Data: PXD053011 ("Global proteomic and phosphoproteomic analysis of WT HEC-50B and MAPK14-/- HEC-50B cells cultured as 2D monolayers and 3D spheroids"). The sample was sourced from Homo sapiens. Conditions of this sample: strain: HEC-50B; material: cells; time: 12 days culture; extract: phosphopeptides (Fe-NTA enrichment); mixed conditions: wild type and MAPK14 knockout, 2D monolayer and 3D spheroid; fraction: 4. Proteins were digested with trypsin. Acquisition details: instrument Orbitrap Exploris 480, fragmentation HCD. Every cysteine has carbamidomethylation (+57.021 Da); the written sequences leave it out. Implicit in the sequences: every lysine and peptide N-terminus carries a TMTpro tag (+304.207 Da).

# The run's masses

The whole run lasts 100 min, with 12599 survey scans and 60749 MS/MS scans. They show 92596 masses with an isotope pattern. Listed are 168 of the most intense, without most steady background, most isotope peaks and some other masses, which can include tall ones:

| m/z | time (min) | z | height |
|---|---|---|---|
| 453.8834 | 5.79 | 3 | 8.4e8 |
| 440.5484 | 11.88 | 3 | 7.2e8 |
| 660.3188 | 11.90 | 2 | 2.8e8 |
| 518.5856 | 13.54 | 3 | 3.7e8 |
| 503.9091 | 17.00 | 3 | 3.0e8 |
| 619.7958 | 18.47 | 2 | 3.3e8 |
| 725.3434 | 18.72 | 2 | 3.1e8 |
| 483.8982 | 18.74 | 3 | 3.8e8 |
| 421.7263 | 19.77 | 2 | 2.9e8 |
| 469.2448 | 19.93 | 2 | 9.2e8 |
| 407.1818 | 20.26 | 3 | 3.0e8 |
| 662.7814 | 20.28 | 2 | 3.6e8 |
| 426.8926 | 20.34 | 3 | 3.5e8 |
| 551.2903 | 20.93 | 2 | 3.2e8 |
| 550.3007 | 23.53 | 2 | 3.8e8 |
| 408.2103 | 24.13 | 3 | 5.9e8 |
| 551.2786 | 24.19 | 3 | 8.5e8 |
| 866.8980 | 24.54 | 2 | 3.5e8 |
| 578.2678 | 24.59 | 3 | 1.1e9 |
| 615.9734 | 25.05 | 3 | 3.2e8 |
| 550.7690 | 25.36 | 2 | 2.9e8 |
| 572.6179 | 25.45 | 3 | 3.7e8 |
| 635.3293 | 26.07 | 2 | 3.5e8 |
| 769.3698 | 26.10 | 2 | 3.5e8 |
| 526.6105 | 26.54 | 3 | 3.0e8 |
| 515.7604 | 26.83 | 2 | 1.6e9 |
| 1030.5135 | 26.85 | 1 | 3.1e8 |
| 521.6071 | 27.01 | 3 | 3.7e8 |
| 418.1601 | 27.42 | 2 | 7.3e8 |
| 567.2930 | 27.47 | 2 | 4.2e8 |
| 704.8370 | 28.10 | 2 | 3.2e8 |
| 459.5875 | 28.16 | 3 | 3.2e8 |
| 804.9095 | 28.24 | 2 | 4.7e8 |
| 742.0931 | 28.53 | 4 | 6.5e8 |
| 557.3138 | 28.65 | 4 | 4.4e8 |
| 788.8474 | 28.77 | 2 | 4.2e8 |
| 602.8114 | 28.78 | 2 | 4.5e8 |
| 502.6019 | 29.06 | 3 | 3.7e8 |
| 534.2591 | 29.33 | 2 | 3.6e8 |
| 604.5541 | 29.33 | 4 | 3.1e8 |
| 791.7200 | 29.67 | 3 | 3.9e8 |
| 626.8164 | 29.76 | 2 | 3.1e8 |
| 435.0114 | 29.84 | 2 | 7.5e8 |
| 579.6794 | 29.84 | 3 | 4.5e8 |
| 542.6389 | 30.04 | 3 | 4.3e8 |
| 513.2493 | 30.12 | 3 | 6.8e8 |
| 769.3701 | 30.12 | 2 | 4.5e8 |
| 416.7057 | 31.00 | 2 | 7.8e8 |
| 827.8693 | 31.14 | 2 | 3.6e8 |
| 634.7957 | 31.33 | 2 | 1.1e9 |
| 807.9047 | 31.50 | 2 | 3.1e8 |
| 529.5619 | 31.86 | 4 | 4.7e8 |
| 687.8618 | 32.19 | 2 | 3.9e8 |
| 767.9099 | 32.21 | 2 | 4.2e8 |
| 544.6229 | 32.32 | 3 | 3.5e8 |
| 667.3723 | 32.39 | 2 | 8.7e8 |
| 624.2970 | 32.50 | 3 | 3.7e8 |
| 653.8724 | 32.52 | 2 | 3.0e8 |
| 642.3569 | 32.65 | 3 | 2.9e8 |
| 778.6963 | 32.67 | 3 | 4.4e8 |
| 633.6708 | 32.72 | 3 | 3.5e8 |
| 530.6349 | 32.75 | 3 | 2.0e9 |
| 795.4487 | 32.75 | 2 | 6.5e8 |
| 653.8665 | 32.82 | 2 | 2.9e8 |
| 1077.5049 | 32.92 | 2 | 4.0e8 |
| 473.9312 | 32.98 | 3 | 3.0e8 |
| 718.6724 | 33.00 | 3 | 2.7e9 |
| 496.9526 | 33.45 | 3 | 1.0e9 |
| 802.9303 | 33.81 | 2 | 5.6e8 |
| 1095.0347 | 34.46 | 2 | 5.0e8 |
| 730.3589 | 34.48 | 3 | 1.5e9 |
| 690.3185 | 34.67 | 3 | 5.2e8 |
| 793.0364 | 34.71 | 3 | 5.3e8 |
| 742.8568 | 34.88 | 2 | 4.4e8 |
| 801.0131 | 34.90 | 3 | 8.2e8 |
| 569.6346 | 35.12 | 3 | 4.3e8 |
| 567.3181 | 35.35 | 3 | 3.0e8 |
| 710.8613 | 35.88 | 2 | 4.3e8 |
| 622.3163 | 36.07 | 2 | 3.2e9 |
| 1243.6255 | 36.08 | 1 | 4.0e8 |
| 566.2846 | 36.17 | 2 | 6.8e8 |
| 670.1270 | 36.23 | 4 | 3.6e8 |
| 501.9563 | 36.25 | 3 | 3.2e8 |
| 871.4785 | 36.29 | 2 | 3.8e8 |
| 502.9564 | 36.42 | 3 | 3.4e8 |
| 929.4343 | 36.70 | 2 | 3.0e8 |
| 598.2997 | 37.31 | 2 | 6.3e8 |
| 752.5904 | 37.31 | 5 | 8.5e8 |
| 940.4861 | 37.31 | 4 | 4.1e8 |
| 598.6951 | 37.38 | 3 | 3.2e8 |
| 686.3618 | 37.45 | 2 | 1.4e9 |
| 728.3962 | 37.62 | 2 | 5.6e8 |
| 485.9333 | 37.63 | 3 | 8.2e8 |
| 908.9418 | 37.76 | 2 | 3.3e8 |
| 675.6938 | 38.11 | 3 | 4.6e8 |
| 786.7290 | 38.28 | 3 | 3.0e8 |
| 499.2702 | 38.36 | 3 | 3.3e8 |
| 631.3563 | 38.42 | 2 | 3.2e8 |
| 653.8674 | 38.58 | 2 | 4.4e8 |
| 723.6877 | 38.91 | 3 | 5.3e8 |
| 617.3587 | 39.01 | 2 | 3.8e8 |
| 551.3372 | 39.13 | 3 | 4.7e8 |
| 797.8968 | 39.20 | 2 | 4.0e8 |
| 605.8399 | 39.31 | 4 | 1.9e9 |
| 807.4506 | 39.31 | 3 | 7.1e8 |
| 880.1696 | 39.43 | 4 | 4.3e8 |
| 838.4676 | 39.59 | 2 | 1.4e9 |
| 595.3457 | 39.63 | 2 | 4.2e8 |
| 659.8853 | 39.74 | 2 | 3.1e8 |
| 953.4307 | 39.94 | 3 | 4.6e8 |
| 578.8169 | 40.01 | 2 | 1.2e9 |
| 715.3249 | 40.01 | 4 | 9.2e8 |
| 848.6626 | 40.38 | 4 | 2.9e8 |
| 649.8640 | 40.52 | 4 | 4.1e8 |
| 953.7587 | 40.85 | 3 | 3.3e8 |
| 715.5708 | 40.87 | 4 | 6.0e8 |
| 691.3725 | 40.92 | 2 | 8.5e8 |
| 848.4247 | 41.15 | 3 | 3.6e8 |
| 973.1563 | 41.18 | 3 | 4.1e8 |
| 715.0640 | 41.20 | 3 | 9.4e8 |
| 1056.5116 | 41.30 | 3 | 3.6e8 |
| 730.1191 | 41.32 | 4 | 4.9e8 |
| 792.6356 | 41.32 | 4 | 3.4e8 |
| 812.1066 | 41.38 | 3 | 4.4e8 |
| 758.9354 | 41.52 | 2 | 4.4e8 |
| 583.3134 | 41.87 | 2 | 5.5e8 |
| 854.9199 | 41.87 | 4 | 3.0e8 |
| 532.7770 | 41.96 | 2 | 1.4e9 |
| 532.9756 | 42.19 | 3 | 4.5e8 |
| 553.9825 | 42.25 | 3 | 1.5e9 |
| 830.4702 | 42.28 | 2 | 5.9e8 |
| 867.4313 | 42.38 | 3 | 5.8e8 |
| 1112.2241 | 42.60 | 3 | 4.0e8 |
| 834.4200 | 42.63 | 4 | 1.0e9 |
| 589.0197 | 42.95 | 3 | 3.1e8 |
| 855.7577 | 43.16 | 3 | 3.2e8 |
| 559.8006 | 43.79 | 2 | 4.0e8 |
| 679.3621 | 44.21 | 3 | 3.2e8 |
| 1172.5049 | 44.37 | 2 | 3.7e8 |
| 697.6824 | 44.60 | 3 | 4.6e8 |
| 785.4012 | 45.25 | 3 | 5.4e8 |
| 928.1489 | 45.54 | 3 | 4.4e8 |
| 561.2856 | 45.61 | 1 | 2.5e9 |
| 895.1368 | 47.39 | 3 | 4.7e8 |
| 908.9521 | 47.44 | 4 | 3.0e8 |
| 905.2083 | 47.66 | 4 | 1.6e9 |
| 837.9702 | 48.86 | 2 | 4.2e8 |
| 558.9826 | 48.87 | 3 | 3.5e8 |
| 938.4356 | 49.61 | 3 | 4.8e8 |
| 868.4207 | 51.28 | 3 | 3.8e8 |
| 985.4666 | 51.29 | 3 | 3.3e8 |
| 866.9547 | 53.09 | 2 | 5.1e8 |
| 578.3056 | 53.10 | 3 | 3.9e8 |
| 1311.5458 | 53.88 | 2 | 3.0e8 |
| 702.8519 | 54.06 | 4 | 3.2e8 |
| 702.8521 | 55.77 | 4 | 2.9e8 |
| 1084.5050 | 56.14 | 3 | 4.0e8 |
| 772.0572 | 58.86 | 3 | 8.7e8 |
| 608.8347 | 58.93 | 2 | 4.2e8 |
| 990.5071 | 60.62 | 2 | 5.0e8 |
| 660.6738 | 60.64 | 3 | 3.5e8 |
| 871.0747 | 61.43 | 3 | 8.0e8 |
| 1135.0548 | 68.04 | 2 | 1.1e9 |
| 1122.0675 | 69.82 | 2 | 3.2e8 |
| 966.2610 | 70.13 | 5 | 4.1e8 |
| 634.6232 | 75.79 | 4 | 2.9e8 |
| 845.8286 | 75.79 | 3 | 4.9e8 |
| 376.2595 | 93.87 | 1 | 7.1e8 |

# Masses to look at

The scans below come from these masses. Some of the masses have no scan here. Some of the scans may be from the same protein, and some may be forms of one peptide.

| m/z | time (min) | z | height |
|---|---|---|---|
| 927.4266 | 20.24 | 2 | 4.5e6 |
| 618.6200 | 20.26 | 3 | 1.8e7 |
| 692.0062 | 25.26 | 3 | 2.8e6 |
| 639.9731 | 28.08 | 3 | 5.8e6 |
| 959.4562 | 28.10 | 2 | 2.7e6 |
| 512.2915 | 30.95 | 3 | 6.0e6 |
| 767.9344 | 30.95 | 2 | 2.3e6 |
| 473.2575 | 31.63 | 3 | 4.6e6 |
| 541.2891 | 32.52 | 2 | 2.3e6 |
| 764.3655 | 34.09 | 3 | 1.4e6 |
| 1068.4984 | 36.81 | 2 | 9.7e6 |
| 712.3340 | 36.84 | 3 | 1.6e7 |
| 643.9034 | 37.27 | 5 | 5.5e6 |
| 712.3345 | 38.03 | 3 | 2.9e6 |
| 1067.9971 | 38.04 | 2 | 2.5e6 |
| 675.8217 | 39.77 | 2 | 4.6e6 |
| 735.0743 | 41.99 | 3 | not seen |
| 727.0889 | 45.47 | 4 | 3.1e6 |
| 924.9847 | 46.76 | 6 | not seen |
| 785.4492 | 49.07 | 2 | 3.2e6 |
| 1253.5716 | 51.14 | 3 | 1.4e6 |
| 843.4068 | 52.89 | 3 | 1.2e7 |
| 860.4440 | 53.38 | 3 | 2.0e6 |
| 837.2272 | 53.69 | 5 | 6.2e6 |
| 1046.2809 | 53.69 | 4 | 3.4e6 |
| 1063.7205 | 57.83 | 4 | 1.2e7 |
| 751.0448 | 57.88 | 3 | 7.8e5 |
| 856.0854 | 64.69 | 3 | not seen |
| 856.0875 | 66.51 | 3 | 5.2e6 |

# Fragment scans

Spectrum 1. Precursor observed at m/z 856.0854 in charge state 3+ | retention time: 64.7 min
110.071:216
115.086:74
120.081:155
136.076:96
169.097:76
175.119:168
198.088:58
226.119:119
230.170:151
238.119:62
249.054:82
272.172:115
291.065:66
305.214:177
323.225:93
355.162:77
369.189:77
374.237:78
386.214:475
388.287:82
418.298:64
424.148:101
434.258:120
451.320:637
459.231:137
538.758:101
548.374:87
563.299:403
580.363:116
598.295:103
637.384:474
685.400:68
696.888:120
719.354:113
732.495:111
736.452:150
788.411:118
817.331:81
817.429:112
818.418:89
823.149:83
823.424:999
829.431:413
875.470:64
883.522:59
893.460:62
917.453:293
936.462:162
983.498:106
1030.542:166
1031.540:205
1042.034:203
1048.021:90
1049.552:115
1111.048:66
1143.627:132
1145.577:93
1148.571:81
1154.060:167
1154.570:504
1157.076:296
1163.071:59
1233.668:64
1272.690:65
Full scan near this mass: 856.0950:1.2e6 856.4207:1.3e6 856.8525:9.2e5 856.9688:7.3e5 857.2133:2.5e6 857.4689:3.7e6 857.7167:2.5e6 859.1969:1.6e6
Peptide call: S[Phospho]ESEVEEAAAIIAQRPDNPR
Confidence in the match: 85%
Close rivals: none close
Protein: Drebrin (DBN1, Q16643)
Labelled peaks: y1 (175.119), y2 (272.172), y3 (386.214), y5 (598.295), y13++ (696.888), y16++ (875.470), y18++ (983.498), y19++ (1048.021), b4 (817.331), y3-NH3 (369.189), y8-NH3 (936.462), y9-NH3 (1049.552), y11-NH3 (1233.668), b4-H3PO4 (719.354), b5-H3PO4 (818.418), b17-H3PO4++ (1042.034), precursor-H3PO4+++ (823.424), tag ion (305.214)

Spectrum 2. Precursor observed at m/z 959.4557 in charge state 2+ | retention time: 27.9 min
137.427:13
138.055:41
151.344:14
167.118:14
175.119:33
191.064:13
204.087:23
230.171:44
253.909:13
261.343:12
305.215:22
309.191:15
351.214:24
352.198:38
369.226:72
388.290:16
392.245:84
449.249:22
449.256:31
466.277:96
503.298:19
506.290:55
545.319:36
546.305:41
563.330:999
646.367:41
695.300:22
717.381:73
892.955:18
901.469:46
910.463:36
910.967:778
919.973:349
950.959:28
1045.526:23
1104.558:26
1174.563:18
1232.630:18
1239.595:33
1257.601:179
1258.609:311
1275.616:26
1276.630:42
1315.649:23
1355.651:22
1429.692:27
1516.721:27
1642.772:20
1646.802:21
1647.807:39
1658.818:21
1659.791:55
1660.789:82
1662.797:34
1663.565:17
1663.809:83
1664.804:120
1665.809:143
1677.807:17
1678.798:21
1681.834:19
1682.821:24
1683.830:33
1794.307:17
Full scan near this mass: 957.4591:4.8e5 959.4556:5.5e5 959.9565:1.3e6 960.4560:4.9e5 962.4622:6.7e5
Peptide call: SGGGPGPSGSET[Phospho]PPPPR
Confidence in the match: 99%
Close rivals: none close
Protein: Inositol-trisphosphate 3-kinase B (ITPKB, P27987)
Labelled peaks: y1 (175.119), y3 (369.226), y4 (466.277), y5 (563.330), b1 (392.245), b3 (506.290), b6 (717.381), b8 (901.469), b10 (1045.526), b11 (1174.563), y3-H2O (351.214), y3-NH3 (352.198), y4-NH3 (449.249), y5-NH3 (546.305), y6-H3PO4 (646.367), b12-H3PO4 (1257.601), precursor-H3PO4++ (910.463), tag ion (305.215)

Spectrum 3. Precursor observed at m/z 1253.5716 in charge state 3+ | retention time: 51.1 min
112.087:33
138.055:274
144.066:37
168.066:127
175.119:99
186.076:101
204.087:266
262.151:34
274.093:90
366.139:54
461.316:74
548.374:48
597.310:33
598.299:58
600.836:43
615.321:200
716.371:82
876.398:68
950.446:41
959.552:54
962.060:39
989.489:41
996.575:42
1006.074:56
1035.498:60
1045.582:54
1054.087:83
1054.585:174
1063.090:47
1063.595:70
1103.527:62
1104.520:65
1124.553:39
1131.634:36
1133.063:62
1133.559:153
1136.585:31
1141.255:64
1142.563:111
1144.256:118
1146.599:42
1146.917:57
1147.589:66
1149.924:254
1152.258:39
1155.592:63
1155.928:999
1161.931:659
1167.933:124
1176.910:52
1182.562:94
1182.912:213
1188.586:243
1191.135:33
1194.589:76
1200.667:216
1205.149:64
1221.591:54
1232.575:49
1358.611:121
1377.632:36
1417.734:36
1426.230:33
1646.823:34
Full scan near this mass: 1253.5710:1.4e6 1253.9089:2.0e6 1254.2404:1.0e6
Peptide call: RQGLAETAS[Phospho]PVAVSLRS[Phospho]DGS[Phospho]ENLCTPQQSR
Confidence in the match: 70%
Close rivals: RQGLAETAS[Phospho]PVAVS[Phospho]LRSDGS[Phospho]ENLCTPQQSR 15%
The peaks do not settle the modification site.
Protein: Pericentriolar material 1 protein (PCM1, Q15154)
Labelled peaks (top candidate): y1 (175.119), y2 (262.151), y5 (615.321), y6 (716.371), y7 (876.398), y8 (989.489), y9 (1103.527), y10 (1232.575), b1 (461.316), b6 (959.552), b8 (1131.634), y5-H2O (597.310), y5-NH3 (598.299), y12-H3PO4 (1358.611), b9-H3PO4 (1200.667), b9-H3PO4++ (600.836), b16-H3PO4++ (962.060), immonium R-NH3 (112.087)

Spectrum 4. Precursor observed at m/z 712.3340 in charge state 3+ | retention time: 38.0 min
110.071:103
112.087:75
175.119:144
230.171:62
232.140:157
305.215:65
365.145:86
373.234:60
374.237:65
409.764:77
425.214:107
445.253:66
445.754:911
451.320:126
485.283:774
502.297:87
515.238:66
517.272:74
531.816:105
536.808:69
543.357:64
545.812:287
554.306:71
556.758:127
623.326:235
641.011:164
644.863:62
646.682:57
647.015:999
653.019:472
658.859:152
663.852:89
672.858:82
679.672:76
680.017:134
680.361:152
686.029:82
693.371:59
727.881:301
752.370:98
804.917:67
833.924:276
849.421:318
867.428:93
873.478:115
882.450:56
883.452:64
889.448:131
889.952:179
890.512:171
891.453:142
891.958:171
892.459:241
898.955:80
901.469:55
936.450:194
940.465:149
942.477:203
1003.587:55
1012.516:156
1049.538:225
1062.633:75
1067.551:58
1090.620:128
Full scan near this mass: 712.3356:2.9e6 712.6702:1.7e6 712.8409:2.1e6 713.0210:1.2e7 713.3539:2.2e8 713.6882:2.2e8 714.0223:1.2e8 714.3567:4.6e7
Peptide call: RVTNDISPES[Phospho]S[Phospho]PGVGR
Confidence in the match: 90%
Close rivals: RVTNDIS[Phospho]PESS[Phospho]PGVGR 5%
The peaks do not settle the modification site.
Protein: Pericentriolar material 1 protein (PCM1, Q15154)
Labelled peaks (top candidate): y1 (175.119), y2 (232.140), y5 (485.283), b5++ (445.754), b6 (1003.587), b6++ (502.297), b7 (1090.620), b7++ (545.812), b9++ (658.859), y6-H3PO4 (554.306), b2-NH3 (543.357), b5-NH3 (873.478), b7-H2O++ (536.808), b10-H3PO4++ (693.371), precursor-H3PO4+++ (679.672), immonium R-NH3 (112.087), tag ion (305.215)

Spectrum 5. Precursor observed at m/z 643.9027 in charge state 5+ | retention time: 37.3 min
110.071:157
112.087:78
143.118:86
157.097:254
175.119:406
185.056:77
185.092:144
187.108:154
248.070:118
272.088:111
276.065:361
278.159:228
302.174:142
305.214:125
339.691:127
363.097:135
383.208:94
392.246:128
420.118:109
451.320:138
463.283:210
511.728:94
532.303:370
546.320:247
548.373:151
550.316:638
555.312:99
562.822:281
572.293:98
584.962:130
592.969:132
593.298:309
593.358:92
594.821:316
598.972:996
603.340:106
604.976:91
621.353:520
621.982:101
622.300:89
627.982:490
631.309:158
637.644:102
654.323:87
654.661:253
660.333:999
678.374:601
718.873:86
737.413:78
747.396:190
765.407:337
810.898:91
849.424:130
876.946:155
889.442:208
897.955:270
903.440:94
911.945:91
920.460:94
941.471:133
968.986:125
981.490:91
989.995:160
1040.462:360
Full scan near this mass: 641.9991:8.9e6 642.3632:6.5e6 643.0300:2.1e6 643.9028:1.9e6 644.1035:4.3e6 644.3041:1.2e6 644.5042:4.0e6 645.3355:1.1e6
Peptide call: SASAGSCDVPSPFNHRPGS[Phospho]HLDSHRR
Confidence in the match: 95%
Close rivals: none close
Protein: Drebrin (DBN1, Q16643)
Labelled peaks: y1 (175.119), y4 (555.312), y4++ (278.159), b1 (392.246), b2 (463.283), b3 (550.316), b4 (621.353), b5 (678.374), b6 (765.407), b8 (1040.462), y6-H2O++ (383.208), y10-H3PO4++ (572.293), y12-H3PO4++ (718.873), y14-H3PO4++ (849.424), y15-H3PO4++ (897.955), y16-H3PO4++ (941.471), y17-H3PO4++ (989.995), b3-H2O (532.303), b4-H2O (603.340), b6-H2O (747.396), a4 (593.358), a6 (737.413), internal-SCD (363.097), internal-GSCD (420.118), immonium H (110.071), immonium R-NH3 (112.087), tag ion (305.214)

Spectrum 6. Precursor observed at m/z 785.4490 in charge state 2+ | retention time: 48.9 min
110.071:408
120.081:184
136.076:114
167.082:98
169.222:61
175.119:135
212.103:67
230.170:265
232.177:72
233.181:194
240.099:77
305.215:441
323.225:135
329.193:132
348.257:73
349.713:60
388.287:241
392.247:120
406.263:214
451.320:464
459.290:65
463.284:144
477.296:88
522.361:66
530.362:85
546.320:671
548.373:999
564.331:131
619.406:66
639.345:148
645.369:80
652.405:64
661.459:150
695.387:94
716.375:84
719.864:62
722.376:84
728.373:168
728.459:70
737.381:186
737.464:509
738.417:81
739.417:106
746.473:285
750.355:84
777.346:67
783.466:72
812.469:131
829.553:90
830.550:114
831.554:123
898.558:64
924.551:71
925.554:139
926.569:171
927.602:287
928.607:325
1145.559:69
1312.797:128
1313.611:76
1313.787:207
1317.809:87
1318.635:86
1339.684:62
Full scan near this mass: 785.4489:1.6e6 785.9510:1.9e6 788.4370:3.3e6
Peptide call: TAS[Phospho]PPALPK
Confidence in the match: 99%
Close rivals: none close
Protein: PR domain zinc finger protein 2 (PRDM2, Q13029)
Labelled peaks: y1 (451.320), y2 (548.373), y3 (661.459), y5 (829.553), b1 (406.263), b2 (477.296), y2-H2O (530.362), b2-H2O (459.290), b3-H3PO4 (546.320), b7-H3PO4 (924.551), tag ion (305.215)

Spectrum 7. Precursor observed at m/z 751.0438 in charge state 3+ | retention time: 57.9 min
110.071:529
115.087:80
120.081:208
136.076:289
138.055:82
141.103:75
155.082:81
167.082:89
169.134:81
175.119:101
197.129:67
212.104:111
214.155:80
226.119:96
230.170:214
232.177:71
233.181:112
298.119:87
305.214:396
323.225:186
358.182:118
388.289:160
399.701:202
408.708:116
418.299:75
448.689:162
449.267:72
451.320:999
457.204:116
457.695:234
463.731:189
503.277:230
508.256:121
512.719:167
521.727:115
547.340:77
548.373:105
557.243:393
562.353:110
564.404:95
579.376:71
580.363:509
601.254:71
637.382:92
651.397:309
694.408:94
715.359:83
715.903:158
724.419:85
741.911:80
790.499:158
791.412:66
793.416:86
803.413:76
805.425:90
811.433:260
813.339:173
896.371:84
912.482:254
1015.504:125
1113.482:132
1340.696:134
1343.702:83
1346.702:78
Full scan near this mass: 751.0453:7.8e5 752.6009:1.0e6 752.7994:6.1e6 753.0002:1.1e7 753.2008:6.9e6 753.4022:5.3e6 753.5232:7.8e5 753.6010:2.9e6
Peptide call: ES[Phospho]PDTQALLTCAEK
Confidence in the match: 99%
Close rivals: none close
Protein: Transmembrane protein 44 (TMEM44, Q2T9K0)
Labelled peaks: y1 (451.320), y2 (580.363), y3 (651.397), y4 (811.433), y5 (912.482), b2 (601.254), b4 (813.339), b7 (1113.482), y2-H2O (562.353), y4-H2O (793.416), b2-H3PO4 (503.277), b4-H3PO4 (715.359), b5-H2O (896.371), b7-H3PO4 (1015.504), tag ion (305.214)

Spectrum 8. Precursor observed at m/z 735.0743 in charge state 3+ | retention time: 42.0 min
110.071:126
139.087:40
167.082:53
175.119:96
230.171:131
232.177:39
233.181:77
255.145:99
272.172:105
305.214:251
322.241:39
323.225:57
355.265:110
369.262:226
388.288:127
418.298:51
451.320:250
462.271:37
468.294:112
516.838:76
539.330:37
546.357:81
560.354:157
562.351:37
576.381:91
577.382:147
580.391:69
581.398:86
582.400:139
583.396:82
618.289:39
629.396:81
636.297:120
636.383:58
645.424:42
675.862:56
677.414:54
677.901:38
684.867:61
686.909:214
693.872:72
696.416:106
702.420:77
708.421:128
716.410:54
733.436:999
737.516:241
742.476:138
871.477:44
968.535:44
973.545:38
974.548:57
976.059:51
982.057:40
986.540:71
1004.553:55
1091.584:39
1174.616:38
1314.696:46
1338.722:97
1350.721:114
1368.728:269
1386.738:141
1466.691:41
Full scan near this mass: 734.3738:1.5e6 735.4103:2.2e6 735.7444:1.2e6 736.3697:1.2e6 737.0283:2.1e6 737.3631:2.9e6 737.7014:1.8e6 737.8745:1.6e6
Peptide call: KPPTSPSS[Phospho]PPAPVPR
Confidence in the match: 75%
Close rivals: KPPTS[Phospho]PSSPPAPVPR 15%; KPPTSPS[Phospho]SPPAPVPR 5%
The peaks do not settle the modification site.
Protein: Nephrocystin-4 (NPHP4, O75161)
Labelled peaks (top candidate): y1 (175.119), y2 (272.172), y4 (468.294), y5 (539.330), y6 (636.383), y7 (733.436), b1 (737.516), b1++ (369.262), b4++ (516.838), b5++ (560.354), y2-NH3 (255.145), y7-NH3 (716.410), y10-H3PO4 (986.540), y12-H3PO4 (1174.616), y14-H3PO4 (1368.728), y14-H3PO4++ (684.867), b8-H3PO4++ (686.909), precursor-H3PO4+++ (702.420), internal-PPAPV (462.271), tag ion (305.214)

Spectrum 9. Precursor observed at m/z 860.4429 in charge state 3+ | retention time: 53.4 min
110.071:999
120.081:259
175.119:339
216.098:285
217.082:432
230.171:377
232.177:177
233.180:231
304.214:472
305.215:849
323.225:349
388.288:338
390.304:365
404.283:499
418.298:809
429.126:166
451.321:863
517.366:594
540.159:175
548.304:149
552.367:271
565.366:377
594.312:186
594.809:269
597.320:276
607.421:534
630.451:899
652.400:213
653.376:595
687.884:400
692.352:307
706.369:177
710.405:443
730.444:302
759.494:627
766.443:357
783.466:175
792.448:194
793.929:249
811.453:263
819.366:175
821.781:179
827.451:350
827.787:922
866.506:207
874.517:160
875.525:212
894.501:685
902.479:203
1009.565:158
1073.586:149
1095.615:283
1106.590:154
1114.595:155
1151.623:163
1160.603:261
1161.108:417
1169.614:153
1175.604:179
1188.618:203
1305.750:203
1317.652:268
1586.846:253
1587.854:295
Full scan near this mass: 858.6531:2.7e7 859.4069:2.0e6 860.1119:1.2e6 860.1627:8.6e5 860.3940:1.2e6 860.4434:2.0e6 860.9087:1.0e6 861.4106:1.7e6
Peptide call: IFSNQPDS[Phospho]PISASQDKR via the M+1 peak
Confidence in the match: 99%
Close rivals: none close
Protein: Nephrocystin-4 (NPHP4, O75161)
Labelled peaks: y1 (175.119), y2 (607.421), y2++ (304.214), y7 (1095.615), y7++ (548.304), y9 (1305.750), y9++ (653.376), b1 (418.298), b2 (565.366), b3 (652.400), b4 (766.443), b5 (894.501), b7 (1106.590), y10-H3PO4++ (687.884), y12-H3PO4 (1586.846), y12-H3PO4++ (793.929), b8-H3PO4 (1175.604), a1 (390.304), a5 (866.506), precursor-H3PO4+++ (827.451), immonium F (120.081), tag ion (305.215), precursor-H3PO4+++ iso1 (827.787), y12-H3PO4 iso1 (1587.854)

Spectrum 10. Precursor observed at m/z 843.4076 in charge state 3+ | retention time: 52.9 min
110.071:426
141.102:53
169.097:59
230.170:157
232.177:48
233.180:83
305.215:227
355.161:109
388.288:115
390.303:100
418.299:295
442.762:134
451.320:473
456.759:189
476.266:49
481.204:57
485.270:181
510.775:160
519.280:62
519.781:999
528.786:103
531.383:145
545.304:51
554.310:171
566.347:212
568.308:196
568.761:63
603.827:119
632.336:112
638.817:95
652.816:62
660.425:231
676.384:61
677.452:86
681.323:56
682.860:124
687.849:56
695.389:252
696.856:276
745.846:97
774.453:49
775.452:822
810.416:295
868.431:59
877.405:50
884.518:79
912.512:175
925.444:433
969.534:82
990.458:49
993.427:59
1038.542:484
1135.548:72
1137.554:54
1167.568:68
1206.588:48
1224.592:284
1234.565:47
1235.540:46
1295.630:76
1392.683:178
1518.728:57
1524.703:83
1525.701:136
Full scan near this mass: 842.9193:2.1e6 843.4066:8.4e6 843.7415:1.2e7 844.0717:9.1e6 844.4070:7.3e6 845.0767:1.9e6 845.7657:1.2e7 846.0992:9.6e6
Peptide call: ILEDHGS[Phospho]PAGEIDDEDK
Confidence in the match: 99%
Close rivals: none close
Protein: Pericentriolar material 1 protein (PCM1, Q15154)
Labelled peaks: y1 (451.320), y2 (566.347), y3 (695.389), y4 (810.416), y5 (925.444), y7 (1167.568), y8 (1224.592), y9 (1295.630), y10 (1392.683), b1 (418.299), b2 (531.383), b3 (660.425), b4 (775.452), b5 (912.512), b5++ (456.759), b6 (969.534), b6++ (485.270), b9++ (652.816), b10++ (681.323), b11++ (745.846), y8-H2O (1206.588), y12-H3PO4 (1518.728), b6-H2O++ (476.266), b7-H3PO4++ (519.781), b8-H3PO4++ (568.308), b9-H3PO4++ (603.827), b10-H3PO4++ (632.336), b14-H3PO4++ (868.431), b16-H3PO4++ (990.458), a1 (390.303), a5 (884.518), internal-PA-CO (141.102), internal-PA (169.097), internal-PAGE (355.161), immonium H (110.071), tag ion (305.215)

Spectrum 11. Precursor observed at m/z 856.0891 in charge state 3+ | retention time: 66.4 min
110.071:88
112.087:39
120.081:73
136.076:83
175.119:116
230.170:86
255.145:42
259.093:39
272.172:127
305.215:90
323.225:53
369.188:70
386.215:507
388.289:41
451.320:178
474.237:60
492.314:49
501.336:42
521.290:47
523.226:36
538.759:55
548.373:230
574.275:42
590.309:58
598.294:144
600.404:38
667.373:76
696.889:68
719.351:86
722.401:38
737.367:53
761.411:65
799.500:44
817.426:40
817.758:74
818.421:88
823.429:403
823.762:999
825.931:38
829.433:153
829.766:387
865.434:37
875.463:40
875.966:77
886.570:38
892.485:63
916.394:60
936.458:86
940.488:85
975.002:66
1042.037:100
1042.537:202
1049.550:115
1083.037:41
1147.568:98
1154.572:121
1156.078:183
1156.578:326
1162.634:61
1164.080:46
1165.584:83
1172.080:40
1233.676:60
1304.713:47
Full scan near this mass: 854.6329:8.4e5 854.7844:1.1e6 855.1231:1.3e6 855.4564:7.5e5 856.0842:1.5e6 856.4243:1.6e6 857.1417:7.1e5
Same precursor as scan 1, but 2 min later. A modification may sit on another residue here, which would move the fragments between the two sites. The peaks in common include scan 1's y1, y2, y3, y5, y13++ and y16++.
Peptide call: SES[Phospho]EVEEAAAIIAQRPDNPR
Confidence in the match: 90%
Close rivals: S[Phospho]ESEVEEAAAIIAQRPDNPR 10%
The peaks do not settle the modification site.
Protein: Drebrin (DBN1, Q16643)
Labelled peaks (top candidate): y1 (175.119), y2 (272.172), y3 (386.215), y5 (598.294), y13++ (696.889), y14++ (761.411), y15++ (825.931), y16++ (875.463), b2 (521.290), b5 (916.394), y2-NH3 (255.145), y3-NH3 (369.188), y6-NH3 (737.367), y7-NH3 (865.434), y8-NH3 (936.458), y9-NH3 (1049.550), y10-NH3 (1162.634), y11-NH3 (1233.676), y12-NH3 (1304.713), b3-H3PO4 (590.309), b4-H3PO4 (719.351), b5-H3PO4 (818.421), b17-H3PO4++ (1042.037), precursor-H3PO4+++ (823.429), immonium R-NH3 (112.087), tag ion (305.215), precursor-H3PO4+++ iso1 (823.762), y16++ iso1 (875.966), b17-H3PO4++ iso1 (1042.537)

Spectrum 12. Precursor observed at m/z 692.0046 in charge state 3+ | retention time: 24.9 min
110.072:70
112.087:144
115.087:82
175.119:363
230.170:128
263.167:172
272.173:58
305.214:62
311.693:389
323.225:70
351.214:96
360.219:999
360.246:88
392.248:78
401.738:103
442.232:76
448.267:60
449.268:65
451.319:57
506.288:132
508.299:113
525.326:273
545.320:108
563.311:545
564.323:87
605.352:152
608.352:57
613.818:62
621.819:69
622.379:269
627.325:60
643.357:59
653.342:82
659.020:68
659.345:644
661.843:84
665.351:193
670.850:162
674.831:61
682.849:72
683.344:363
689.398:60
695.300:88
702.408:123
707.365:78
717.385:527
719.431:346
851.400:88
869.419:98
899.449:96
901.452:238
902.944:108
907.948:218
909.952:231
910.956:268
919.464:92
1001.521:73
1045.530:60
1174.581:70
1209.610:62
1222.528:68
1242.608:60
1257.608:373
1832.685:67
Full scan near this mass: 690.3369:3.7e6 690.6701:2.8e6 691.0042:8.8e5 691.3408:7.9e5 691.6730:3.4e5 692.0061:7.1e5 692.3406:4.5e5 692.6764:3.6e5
Compared with scan 2, the neutral mass is about 156.10 Da heavier. Recurring here: that scan's b1, b3, b6, b10 and y1. Moved by the same mass: scan 2's y3 to 525.326 (y4 here), y4 to 622.379 (y5 here), y5 to 719.431 (y6 here).
Peptide call: SGGGPGPSGSET[Phospho]PPPPRR
Confidence in the match: 98%
Close rivals: none close
Protein: Inositol-trisphosphate 3-kinase B (ITPKB, P27987)
Labelled peaks: y1 (175.119), y4 (525.326), y4++ (263.167), y5 (622.379), y5++ (311.693), y6 (719.431), y6++ (360.219), b1 (392.248), b2 (449.268), b3 (506.288), b4 (563.311), b6 (717.385), b10 (1045.530), y4-NH3 (508.299), y5-NH3 (605.352), y6-NH3 (702.408), y7-H3PO4++ (401.738), y14-H3PO4++ (707.365), b12-H3PO4 (1257.608), precursor-H3PO4+++ (659.345), internal-PPR (351.214), internal-PPPR (448.267), internal-PPPPR (545.320), immonium R-NH3 (112.087), tag ion (305.214)

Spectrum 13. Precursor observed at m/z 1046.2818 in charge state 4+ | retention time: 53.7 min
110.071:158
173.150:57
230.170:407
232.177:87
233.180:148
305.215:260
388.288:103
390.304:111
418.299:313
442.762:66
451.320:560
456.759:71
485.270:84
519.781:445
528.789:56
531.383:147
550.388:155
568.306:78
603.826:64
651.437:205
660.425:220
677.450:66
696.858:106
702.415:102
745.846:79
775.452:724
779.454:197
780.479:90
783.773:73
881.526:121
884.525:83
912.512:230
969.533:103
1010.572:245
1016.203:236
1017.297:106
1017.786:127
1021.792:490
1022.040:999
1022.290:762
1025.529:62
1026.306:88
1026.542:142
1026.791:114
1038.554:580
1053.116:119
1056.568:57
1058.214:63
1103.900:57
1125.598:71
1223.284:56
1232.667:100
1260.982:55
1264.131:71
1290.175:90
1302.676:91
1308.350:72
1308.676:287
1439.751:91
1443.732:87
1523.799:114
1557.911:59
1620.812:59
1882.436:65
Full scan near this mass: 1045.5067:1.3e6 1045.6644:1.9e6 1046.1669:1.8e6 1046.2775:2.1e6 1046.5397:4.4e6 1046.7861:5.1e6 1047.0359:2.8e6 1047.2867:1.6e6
Relative to scan 10, this peptide measures about 1653.90 Da heavier. Recurring here: scan 10's b3, b4, b5, b5++, b6, b6++, b11++ and y1.
Peptide call: ILEDHGS[Phospho]PAGEIDDEDKDKDETETVK
Confidence in the match: 99%
Close rivals: none close
Protein: Pericentriolar material 1 protein (PCM1, Q15154)
Labelled peaks: y1 (451.320), y2 (550.388), y3 (651.437), y4 (780.479), y5 (881.526), y6 (1010.572), y7 (1125.598), y8 (1557.911), y8++ (779.454), y10++ (1053.116), y10+++ (702.415), y12+++ (783.773), y13++ (1232.667), y14++ (1290.175), y17++ (1439.751), y19++ (1523.799), y19+++ (1016.203), b1 (418.299), b2 (531.383), b3 (660.425), b4 (775.452), b5 (912.512), b5++ (456.759), b6 (969.533), b6++ (485.270), b11++ (745.846), b7-H3PO4 (1038.554), b7-H3PO4++ (519.781), b8-H3PO4++ (568.306), b9-H3PO4++ (603.826), b11-H3PO4++ (696.858), b13-H3PO4 (1620.812), b18-H3PO4++ (1264.131), a1 (390.304), precursor-H3PO4++++ (1021.792), immonium H (110.071), tag ion (305.215), precursor-H3PO4++++ iso1 (1022.040), precursor-H3PO4++++ iso2 (1022.290)

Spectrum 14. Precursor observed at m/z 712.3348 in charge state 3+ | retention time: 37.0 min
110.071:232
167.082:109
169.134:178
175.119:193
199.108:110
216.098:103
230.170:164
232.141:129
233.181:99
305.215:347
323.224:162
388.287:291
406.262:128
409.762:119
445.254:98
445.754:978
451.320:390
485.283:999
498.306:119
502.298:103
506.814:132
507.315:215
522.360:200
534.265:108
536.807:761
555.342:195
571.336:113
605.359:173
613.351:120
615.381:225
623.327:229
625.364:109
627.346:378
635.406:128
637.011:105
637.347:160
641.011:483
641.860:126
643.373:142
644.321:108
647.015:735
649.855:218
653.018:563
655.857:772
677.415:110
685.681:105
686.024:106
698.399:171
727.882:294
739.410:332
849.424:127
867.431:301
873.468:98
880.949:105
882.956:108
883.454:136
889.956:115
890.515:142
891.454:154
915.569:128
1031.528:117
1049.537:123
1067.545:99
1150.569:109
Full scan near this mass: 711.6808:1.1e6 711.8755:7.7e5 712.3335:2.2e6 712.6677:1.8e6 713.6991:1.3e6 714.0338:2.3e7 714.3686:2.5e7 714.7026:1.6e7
Same precursor as scan 4. A modification may sit on another residue here, which would move the fragments between the two sites. Recurring here: scan 4's b5++, b6++, y1, y2 and y5.
Peptide call: RVTNDIS[Phospho]PESS[Phospho]PGVGR
Confidence in the match: 75%
Close rivals: RVTNDIS[Phospho]PES[Phospho]SPGVGR 10%
The peaks do not settle the modification site.
Protein: Pericentriolar material 1 protein (PCM1, Q15154)
Labelled peaks (top candidate): y1 (175.119), y2 (232.141), y5 (485.283), b5++ (445.754), b6++ (502.298), y9-H3PO4 (867.431), b5-NH3 (873.468), b7-H3PO4++ (536.807), b9-H3PO4++ (649.855), tag ion (305.215)

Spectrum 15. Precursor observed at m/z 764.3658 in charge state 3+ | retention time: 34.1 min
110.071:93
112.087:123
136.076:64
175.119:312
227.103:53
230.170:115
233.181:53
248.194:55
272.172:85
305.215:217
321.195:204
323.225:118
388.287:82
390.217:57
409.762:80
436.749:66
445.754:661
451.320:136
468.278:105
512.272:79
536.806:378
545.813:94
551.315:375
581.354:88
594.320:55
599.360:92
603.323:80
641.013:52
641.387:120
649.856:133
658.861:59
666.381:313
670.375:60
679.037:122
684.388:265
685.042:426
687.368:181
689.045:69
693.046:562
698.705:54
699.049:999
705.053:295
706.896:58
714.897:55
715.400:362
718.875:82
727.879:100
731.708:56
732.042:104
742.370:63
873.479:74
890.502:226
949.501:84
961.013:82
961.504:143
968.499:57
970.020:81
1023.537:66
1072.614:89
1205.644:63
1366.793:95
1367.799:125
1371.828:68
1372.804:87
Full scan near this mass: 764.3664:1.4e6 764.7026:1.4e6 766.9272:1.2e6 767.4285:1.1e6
Compared with scan 4, the neutral mass is about 156.10 Da heavier. Recurring here: that scan's b5++ and y1. Moved by the same mass: that scan's y5 to 641.387 (y6 here).
Peptide call: RVTNDIS[Phospho]PESS[Phospho]PGVGRR
Confidence in the match: 80%
Close rivals: RVTNDIS[Phospho]PES[Phospho]SPGVGRR 5%
The peaks do not settle the modification site.
Protein: Pericentriolar material 1 protein (PCM1, Q15154)
Labelled peaks (top candidate): y1 (175.119), y6 (641.387), y6++ (321.195), b5 (890.502), b5++ (445.754), b10++ (742.370), y10-H3PO4 (1023.537), y10-H3PO4++ (512.272), b5-NH3 (873.479), b5-H2O++ (436.749), b7-H3PO4 (1072.614), b7-H3PO4++ (536.806), b9-H3PO4++ (649.856), precursor-H3PO4+++ (731.708), immonium R-NH3 (112.087), tag ion (305.215), precursor-H3PO4+++ iso1 (732.042)

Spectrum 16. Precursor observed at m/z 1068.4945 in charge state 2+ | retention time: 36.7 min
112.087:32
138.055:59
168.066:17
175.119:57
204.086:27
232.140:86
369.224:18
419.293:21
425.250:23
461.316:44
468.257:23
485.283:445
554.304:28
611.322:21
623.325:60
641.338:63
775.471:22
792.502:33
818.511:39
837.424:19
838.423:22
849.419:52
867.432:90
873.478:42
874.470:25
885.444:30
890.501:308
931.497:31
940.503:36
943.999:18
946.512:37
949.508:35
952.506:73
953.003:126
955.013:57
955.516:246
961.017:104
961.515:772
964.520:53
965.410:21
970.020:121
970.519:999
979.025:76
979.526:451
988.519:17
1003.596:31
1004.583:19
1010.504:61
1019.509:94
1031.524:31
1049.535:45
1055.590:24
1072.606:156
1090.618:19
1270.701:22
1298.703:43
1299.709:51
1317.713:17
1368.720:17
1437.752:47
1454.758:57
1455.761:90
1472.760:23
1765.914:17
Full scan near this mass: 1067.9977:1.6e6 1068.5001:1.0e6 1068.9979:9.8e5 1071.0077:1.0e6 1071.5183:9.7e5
Peptide call: RVTNDIS[Phospho]PESS[Phospho]PGVGR via the M+1 peak
Confidence in the match: 95%
Close rivals: none close
Protein: Pericentriolar material 1 protein (PCM1, Q15154)
Labelled peaks: y1 (175.119), y2 (232.140), y5 (485.283), y9 (965.410), b1 (461.316), b4 (775.471), b5 (890.501), y5-NH3 (468.257), y6-H3PO4 (554.304), y7-H3PO4 (641.338), y9-H3PO4 (867.432), b5-NH3 (873.478), b7-H3PO4 (1072.606), b9-H3PO4 (1298.703), immonium R-NH3 (112.087), b9-H3PO4 iso1 (1299.709)

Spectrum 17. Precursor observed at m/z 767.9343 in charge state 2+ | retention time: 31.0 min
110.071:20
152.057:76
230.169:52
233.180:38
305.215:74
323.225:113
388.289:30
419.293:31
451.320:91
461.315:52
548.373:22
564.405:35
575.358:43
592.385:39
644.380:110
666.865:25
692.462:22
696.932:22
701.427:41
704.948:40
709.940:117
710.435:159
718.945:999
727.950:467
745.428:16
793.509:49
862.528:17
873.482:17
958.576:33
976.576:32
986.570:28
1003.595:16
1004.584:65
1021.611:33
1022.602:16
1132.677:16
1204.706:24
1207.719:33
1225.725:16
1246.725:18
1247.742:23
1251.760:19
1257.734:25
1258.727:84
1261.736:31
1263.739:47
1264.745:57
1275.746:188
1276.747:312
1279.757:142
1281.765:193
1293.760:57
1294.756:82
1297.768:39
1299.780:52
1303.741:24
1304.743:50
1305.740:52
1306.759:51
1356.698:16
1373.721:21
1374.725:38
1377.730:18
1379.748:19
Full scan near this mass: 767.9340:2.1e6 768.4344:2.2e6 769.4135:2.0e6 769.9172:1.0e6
Peptide call: RNS[Phospho]TQLK
Confidence in the match: 99%
Close rivals: none close
Protein: Pericentriolar material 1 protein (PCM1, Q15154)
Labelled peaks: y1 (451.320), y2 (564.405), y3 (692.462), y4 (793.509), b1 (461.315), b2 (575.358), y5-H3PO4 (862.528), y6-H3PO4 (976.576), b3-H3PO4 (644.380), b4-H3PO4 (745.428), b5-H3PO4 (873.482), b6-H3PO4 (986.570), precursor-H3PO4++ (718.945), tag ion (305.215)

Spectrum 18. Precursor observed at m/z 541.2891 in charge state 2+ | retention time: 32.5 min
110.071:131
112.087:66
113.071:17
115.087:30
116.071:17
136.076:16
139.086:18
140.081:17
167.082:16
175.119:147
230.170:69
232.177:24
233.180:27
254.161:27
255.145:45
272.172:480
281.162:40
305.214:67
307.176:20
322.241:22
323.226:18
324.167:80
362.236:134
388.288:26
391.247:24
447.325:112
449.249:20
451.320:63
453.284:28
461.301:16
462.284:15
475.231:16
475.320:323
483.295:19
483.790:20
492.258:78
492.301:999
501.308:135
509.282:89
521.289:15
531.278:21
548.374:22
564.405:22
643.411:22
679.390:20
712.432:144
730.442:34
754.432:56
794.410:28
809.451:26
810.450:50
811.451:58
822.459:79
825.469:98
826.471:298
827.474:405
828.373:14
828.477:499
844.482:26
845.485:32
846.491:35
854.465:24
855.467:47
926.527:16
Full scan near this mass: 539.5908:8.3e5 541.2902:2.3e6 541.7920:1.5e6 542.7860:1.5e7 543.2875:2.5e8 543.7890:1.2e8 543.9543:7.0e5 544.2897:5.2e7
Peptide call: GIPAS[Phospho]PR
Confidence in the match: 98%
Close rivals: none close
Protein: Inositol-trisphosphate 3-kinase B (ITPKB, P27987)
Labelled peaks: y1 (175.119), y2 (272.172), b1 (362.236), b2 (475.320), b4 (643.411), y2-H2O (254.161), y2-NH3 (255.145), y5-H3PO4 (509.282), b5-H3PO4 (712.432), a2 (447.325), precursor-H3PO4++ (492.301), immonium R-NH3 (112.087), tag ion (305.214)

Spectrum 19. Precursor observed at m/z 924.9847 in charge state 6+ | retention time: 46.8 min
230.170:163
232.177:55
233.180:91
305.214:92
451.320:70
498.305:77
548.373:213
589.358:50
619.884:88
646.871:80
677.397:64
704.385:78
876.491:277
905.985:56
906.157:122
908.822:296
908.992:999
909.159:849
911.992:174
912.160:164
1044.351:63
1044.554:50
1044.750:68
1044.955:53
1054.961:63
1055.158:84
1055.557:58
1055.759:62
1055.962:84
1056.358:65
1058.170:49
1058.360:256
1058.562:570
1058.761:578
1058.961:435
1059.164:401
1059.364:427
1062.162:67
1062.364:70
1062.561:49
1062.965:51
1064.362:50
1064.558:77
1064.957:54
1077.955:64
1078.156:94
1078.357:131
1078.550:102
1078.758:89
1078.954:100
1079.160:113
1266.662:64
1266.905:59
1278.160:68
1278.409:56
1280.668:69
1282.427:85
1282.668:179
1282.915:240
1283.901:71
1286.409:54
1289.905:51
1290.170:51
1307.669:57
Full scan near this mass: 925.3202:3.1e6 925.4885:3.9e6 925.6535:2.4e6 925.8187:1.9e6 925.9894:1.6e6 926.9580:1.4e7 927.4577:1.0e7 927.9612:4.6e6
Peptide call: no peptide assigned

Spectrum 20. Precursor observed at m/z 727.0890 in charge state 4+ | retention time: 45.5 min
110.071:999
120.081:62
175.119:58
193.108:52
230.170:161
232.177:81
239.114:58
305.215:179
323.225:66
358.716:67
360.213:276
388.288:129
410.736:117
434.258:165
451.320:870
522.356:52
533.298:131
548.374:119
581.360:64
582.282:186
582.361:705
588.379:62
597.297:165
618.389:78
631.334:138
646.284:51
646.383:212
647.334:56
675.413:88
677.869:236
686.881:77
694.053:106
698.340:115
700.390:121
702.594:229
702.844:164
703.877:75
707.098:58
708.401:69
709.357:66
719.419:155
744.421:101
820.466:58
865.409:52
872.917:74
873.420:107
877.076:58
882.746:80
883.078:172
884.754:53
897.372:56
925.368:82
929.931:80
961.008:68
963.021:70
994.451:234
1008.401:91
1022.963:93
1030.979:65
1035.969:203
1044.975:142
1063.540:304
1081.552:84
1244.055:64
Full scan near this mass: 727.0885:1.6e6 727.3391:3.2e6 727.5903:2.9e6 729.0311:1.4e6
Peptide call: EQS[Phospho]IFGDHRDEEEETHMK
Confidence in the match: 99%
Close rivals: none close
Protein: Drebrin (DBN1, Q16643)
Labelled peaks: y1 (451.320), y2 (582.361), y3 (719.419), y3++ (360.213), y4 (820.466), y4++ (410.736), y11++ (872.917), y11+++ (582.282), b1 (434.258), b3-H3PO4 (631.334), b4-H3PO4 (744.421), b7-H3PO4 (1063.540), b12-H3PO4++ (865.409), b13-H3PO4++ (929.931), b14-H3PO4++ (994.451), b15-H3PO4++ (1044.975), precursor-H3PO4++++ (702.594), internal-TH (239.114), immonium H (110.071), immonium F (120.081), tag ion (305.215), precursor-H3PO4++++ iso1 (702.844), y11++ iso1 (873.420)

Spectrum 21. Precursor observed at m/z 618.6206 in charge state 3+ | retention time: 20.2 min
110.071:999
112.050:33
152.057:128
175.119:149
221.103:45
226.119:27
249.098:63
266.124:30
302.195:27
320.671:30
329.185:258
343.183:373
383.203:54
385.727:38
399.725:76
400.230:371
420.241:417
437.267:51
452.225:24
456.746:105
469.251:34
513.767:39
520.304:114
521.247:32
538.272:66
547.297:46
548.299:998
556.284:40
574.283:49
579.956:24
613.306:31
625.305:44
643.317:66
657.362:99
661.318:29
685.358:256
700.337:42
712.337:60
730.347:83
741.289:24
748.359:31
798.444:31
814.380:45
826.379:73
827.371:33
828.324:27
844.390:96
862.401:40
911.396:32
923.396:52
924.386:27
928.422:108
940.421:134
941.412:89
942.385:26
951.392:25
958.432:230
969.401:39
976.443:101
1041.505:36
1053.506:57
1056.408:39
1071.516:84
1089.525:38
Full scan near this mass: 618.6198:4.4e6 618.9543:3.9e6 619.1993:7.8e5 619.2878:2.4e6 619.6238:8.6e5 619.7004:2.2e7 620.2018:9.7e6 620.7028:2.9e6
Peptide call: DQHLNNSSSS[Phospho]PQR
Confidence in the match: 95%
Close rivals: none close
Protein: Pericentriolar material 1 protein (PCM1, Q15154)
Labelled peaks: y1 (175.119), y3 (400.230), y6 (741.289), y7 (828.324), y9 (1056.408), b1 (420.241), b2 (548.299), b3 (685.358), b3++ (343.183), b4 (798.444), b4++ (399.725), b5++ (456.746), b6++ (513.767), y3-NH3 (383.203), y4-H3PO4 (469.251), y5-H3PO4 (556.284), y6-H3PO4 (643.317), y7-H3PO4 (730.347), y8-H3PO4 (844.390), y9-H3PO4 (958.432), y10-H3PO4 (1071.516), a2 (520.304), a3 (657.362), internal-PQ (226.119), internal-QH (266.124), immonium H (110.071)

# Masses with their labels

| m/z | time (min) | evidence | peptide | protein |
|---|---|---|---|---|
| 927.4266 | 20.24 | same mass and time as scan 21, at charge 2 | DQHLNNSSSS[Phospho]PQR | PCM1 |
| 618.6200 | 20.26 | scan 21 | DQHLNNSSSS[Phospho]PQR | PCM1 |
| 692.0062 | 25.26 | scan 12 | SGGGPGPSGSET[Phospho]PPPPRR | ITPKB |
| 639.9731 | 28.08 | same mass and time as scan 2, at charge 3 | SGGGPGPSGSET[Phospho]PPPPR | ITPKB |
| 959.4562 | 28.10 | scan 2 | SGGGPGPSGSET[Phospho]PPPPR | ITPKB |
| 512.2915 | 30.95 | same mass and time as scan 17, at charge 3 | RNS[Phospho]TQLK | PCM1 |
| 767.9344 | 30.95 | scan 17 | RNS[Phospho]TQLK | PCM1 |
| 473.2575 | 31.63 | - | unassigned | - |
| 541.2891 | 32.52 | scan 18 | GIPAS[Phospho]PR | ITPKB |
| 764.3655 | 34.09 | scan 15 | RVTNDIS[Phospho]PESS[Phospho]PGVGRR (site uncertain) | PCM1 |
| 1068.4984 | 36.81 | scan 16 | RVTNDIS[Phospho]PESS[Phospho]PGVGR via the M+1 peak | PCM1 |
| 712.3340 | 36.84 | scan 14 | RVTNDIS[Phospho]PESS[Phospho]PGVGR (site uncertain) | PCM1 |
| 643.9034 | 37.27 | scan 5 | SASAGSCDVPSPFNHRPGS[Phospho]HLDSHRR | DBN1 |
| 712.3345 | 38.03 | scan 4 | RVTNDISPES[Phospho]S[Phospho]PGVGR (site uncertain) | PCM1 |
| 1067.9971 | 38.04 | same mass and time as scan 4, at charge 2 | RVTNDISPES[Phospho]S[Phospho]PGVGR (site uncertain) | PCM1 |
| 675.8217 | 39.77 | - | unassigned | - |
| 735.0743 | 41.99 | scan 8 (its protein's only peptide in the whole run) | KPPTSPSS[Phospho]PPAPVPR (site uncertain) | NPHP4 (rests on one peptide) |
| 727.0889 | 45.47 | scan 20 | EQS[Phospho]IFGDHRDEEEETHMK | DBN1 |
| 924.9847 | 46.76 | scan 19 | unassigned | - |
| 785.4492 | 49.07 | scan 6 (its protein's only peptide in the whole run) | TAS[Phospho]PPALPK | PRDM2 (rests on one peptide) |
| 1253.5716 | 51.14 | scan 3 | RQGLAETAS[Phospho]PVAVSLRS[Phospho]DGS[Phospho]ENLCTPQQSR (site uncertain) | PCM1 |
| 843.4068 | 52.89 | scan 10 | ILEDHGS[Phospho]PAGEIDDEDK | PCM1 |
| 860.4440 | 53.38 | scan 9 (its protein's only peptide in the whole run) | IFSNQPDS[Phospho]PISASQDKR via the M+1 peak | NPHP4 (rests on one peptide) |
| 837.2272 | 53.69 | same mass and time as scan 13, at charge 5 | ILEDHGS[Phospho]PAGEIDDEDKDKDETETVK | PCM1 |
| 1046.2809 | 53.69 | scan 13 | ILEDHGS[Phospho]PAGEIDDEDKDKDETETVK | PCM1 |
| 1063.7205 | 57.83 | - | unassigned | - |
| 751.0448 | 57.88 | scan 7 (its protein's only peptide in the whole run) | ES[Phospho]PDTQALLTCAEK | TMEM44 (rests on one peptide) |
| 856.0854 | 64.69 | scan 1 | S[Phospho]ESEVEEAAAIIAQRPDNPR | DBN1 |
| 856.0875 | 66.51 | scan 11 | SES[Phospho]EVEEAAAIIAQRPDNPR (site uncertain) | DBN1 |

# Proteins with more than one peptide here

- Scans 1, 5, 11 and 20: 3 peptides of Drebrin (DBN1, Q16643). These scans cover residues 253-270, 272-291 and 302-327 of its 649 residues.
- Scans 2, 12 and 18: 3 peptides of Inositol-trisphosphate 3-kinase B (ITPKB, P27987). These scans cover residues 22-39 and 260-266 of its 946 residues.
- Scans 3, 4, 10, 13, 14, 15, 16, 17 and 21: 7 peptides of Pericentriolar material 1 protein (PCM1, Q15154). These scans cover residues 59-75, 422-434, 853-882, 1302-1308 and 1724-1749 of its 2024 residues.
- Scans 8 and 9: 2 peptides of Nephrocystin-4 (NPHP4, O75161). These scans cover residues 135-151 and 474-488 of its 1426 residues.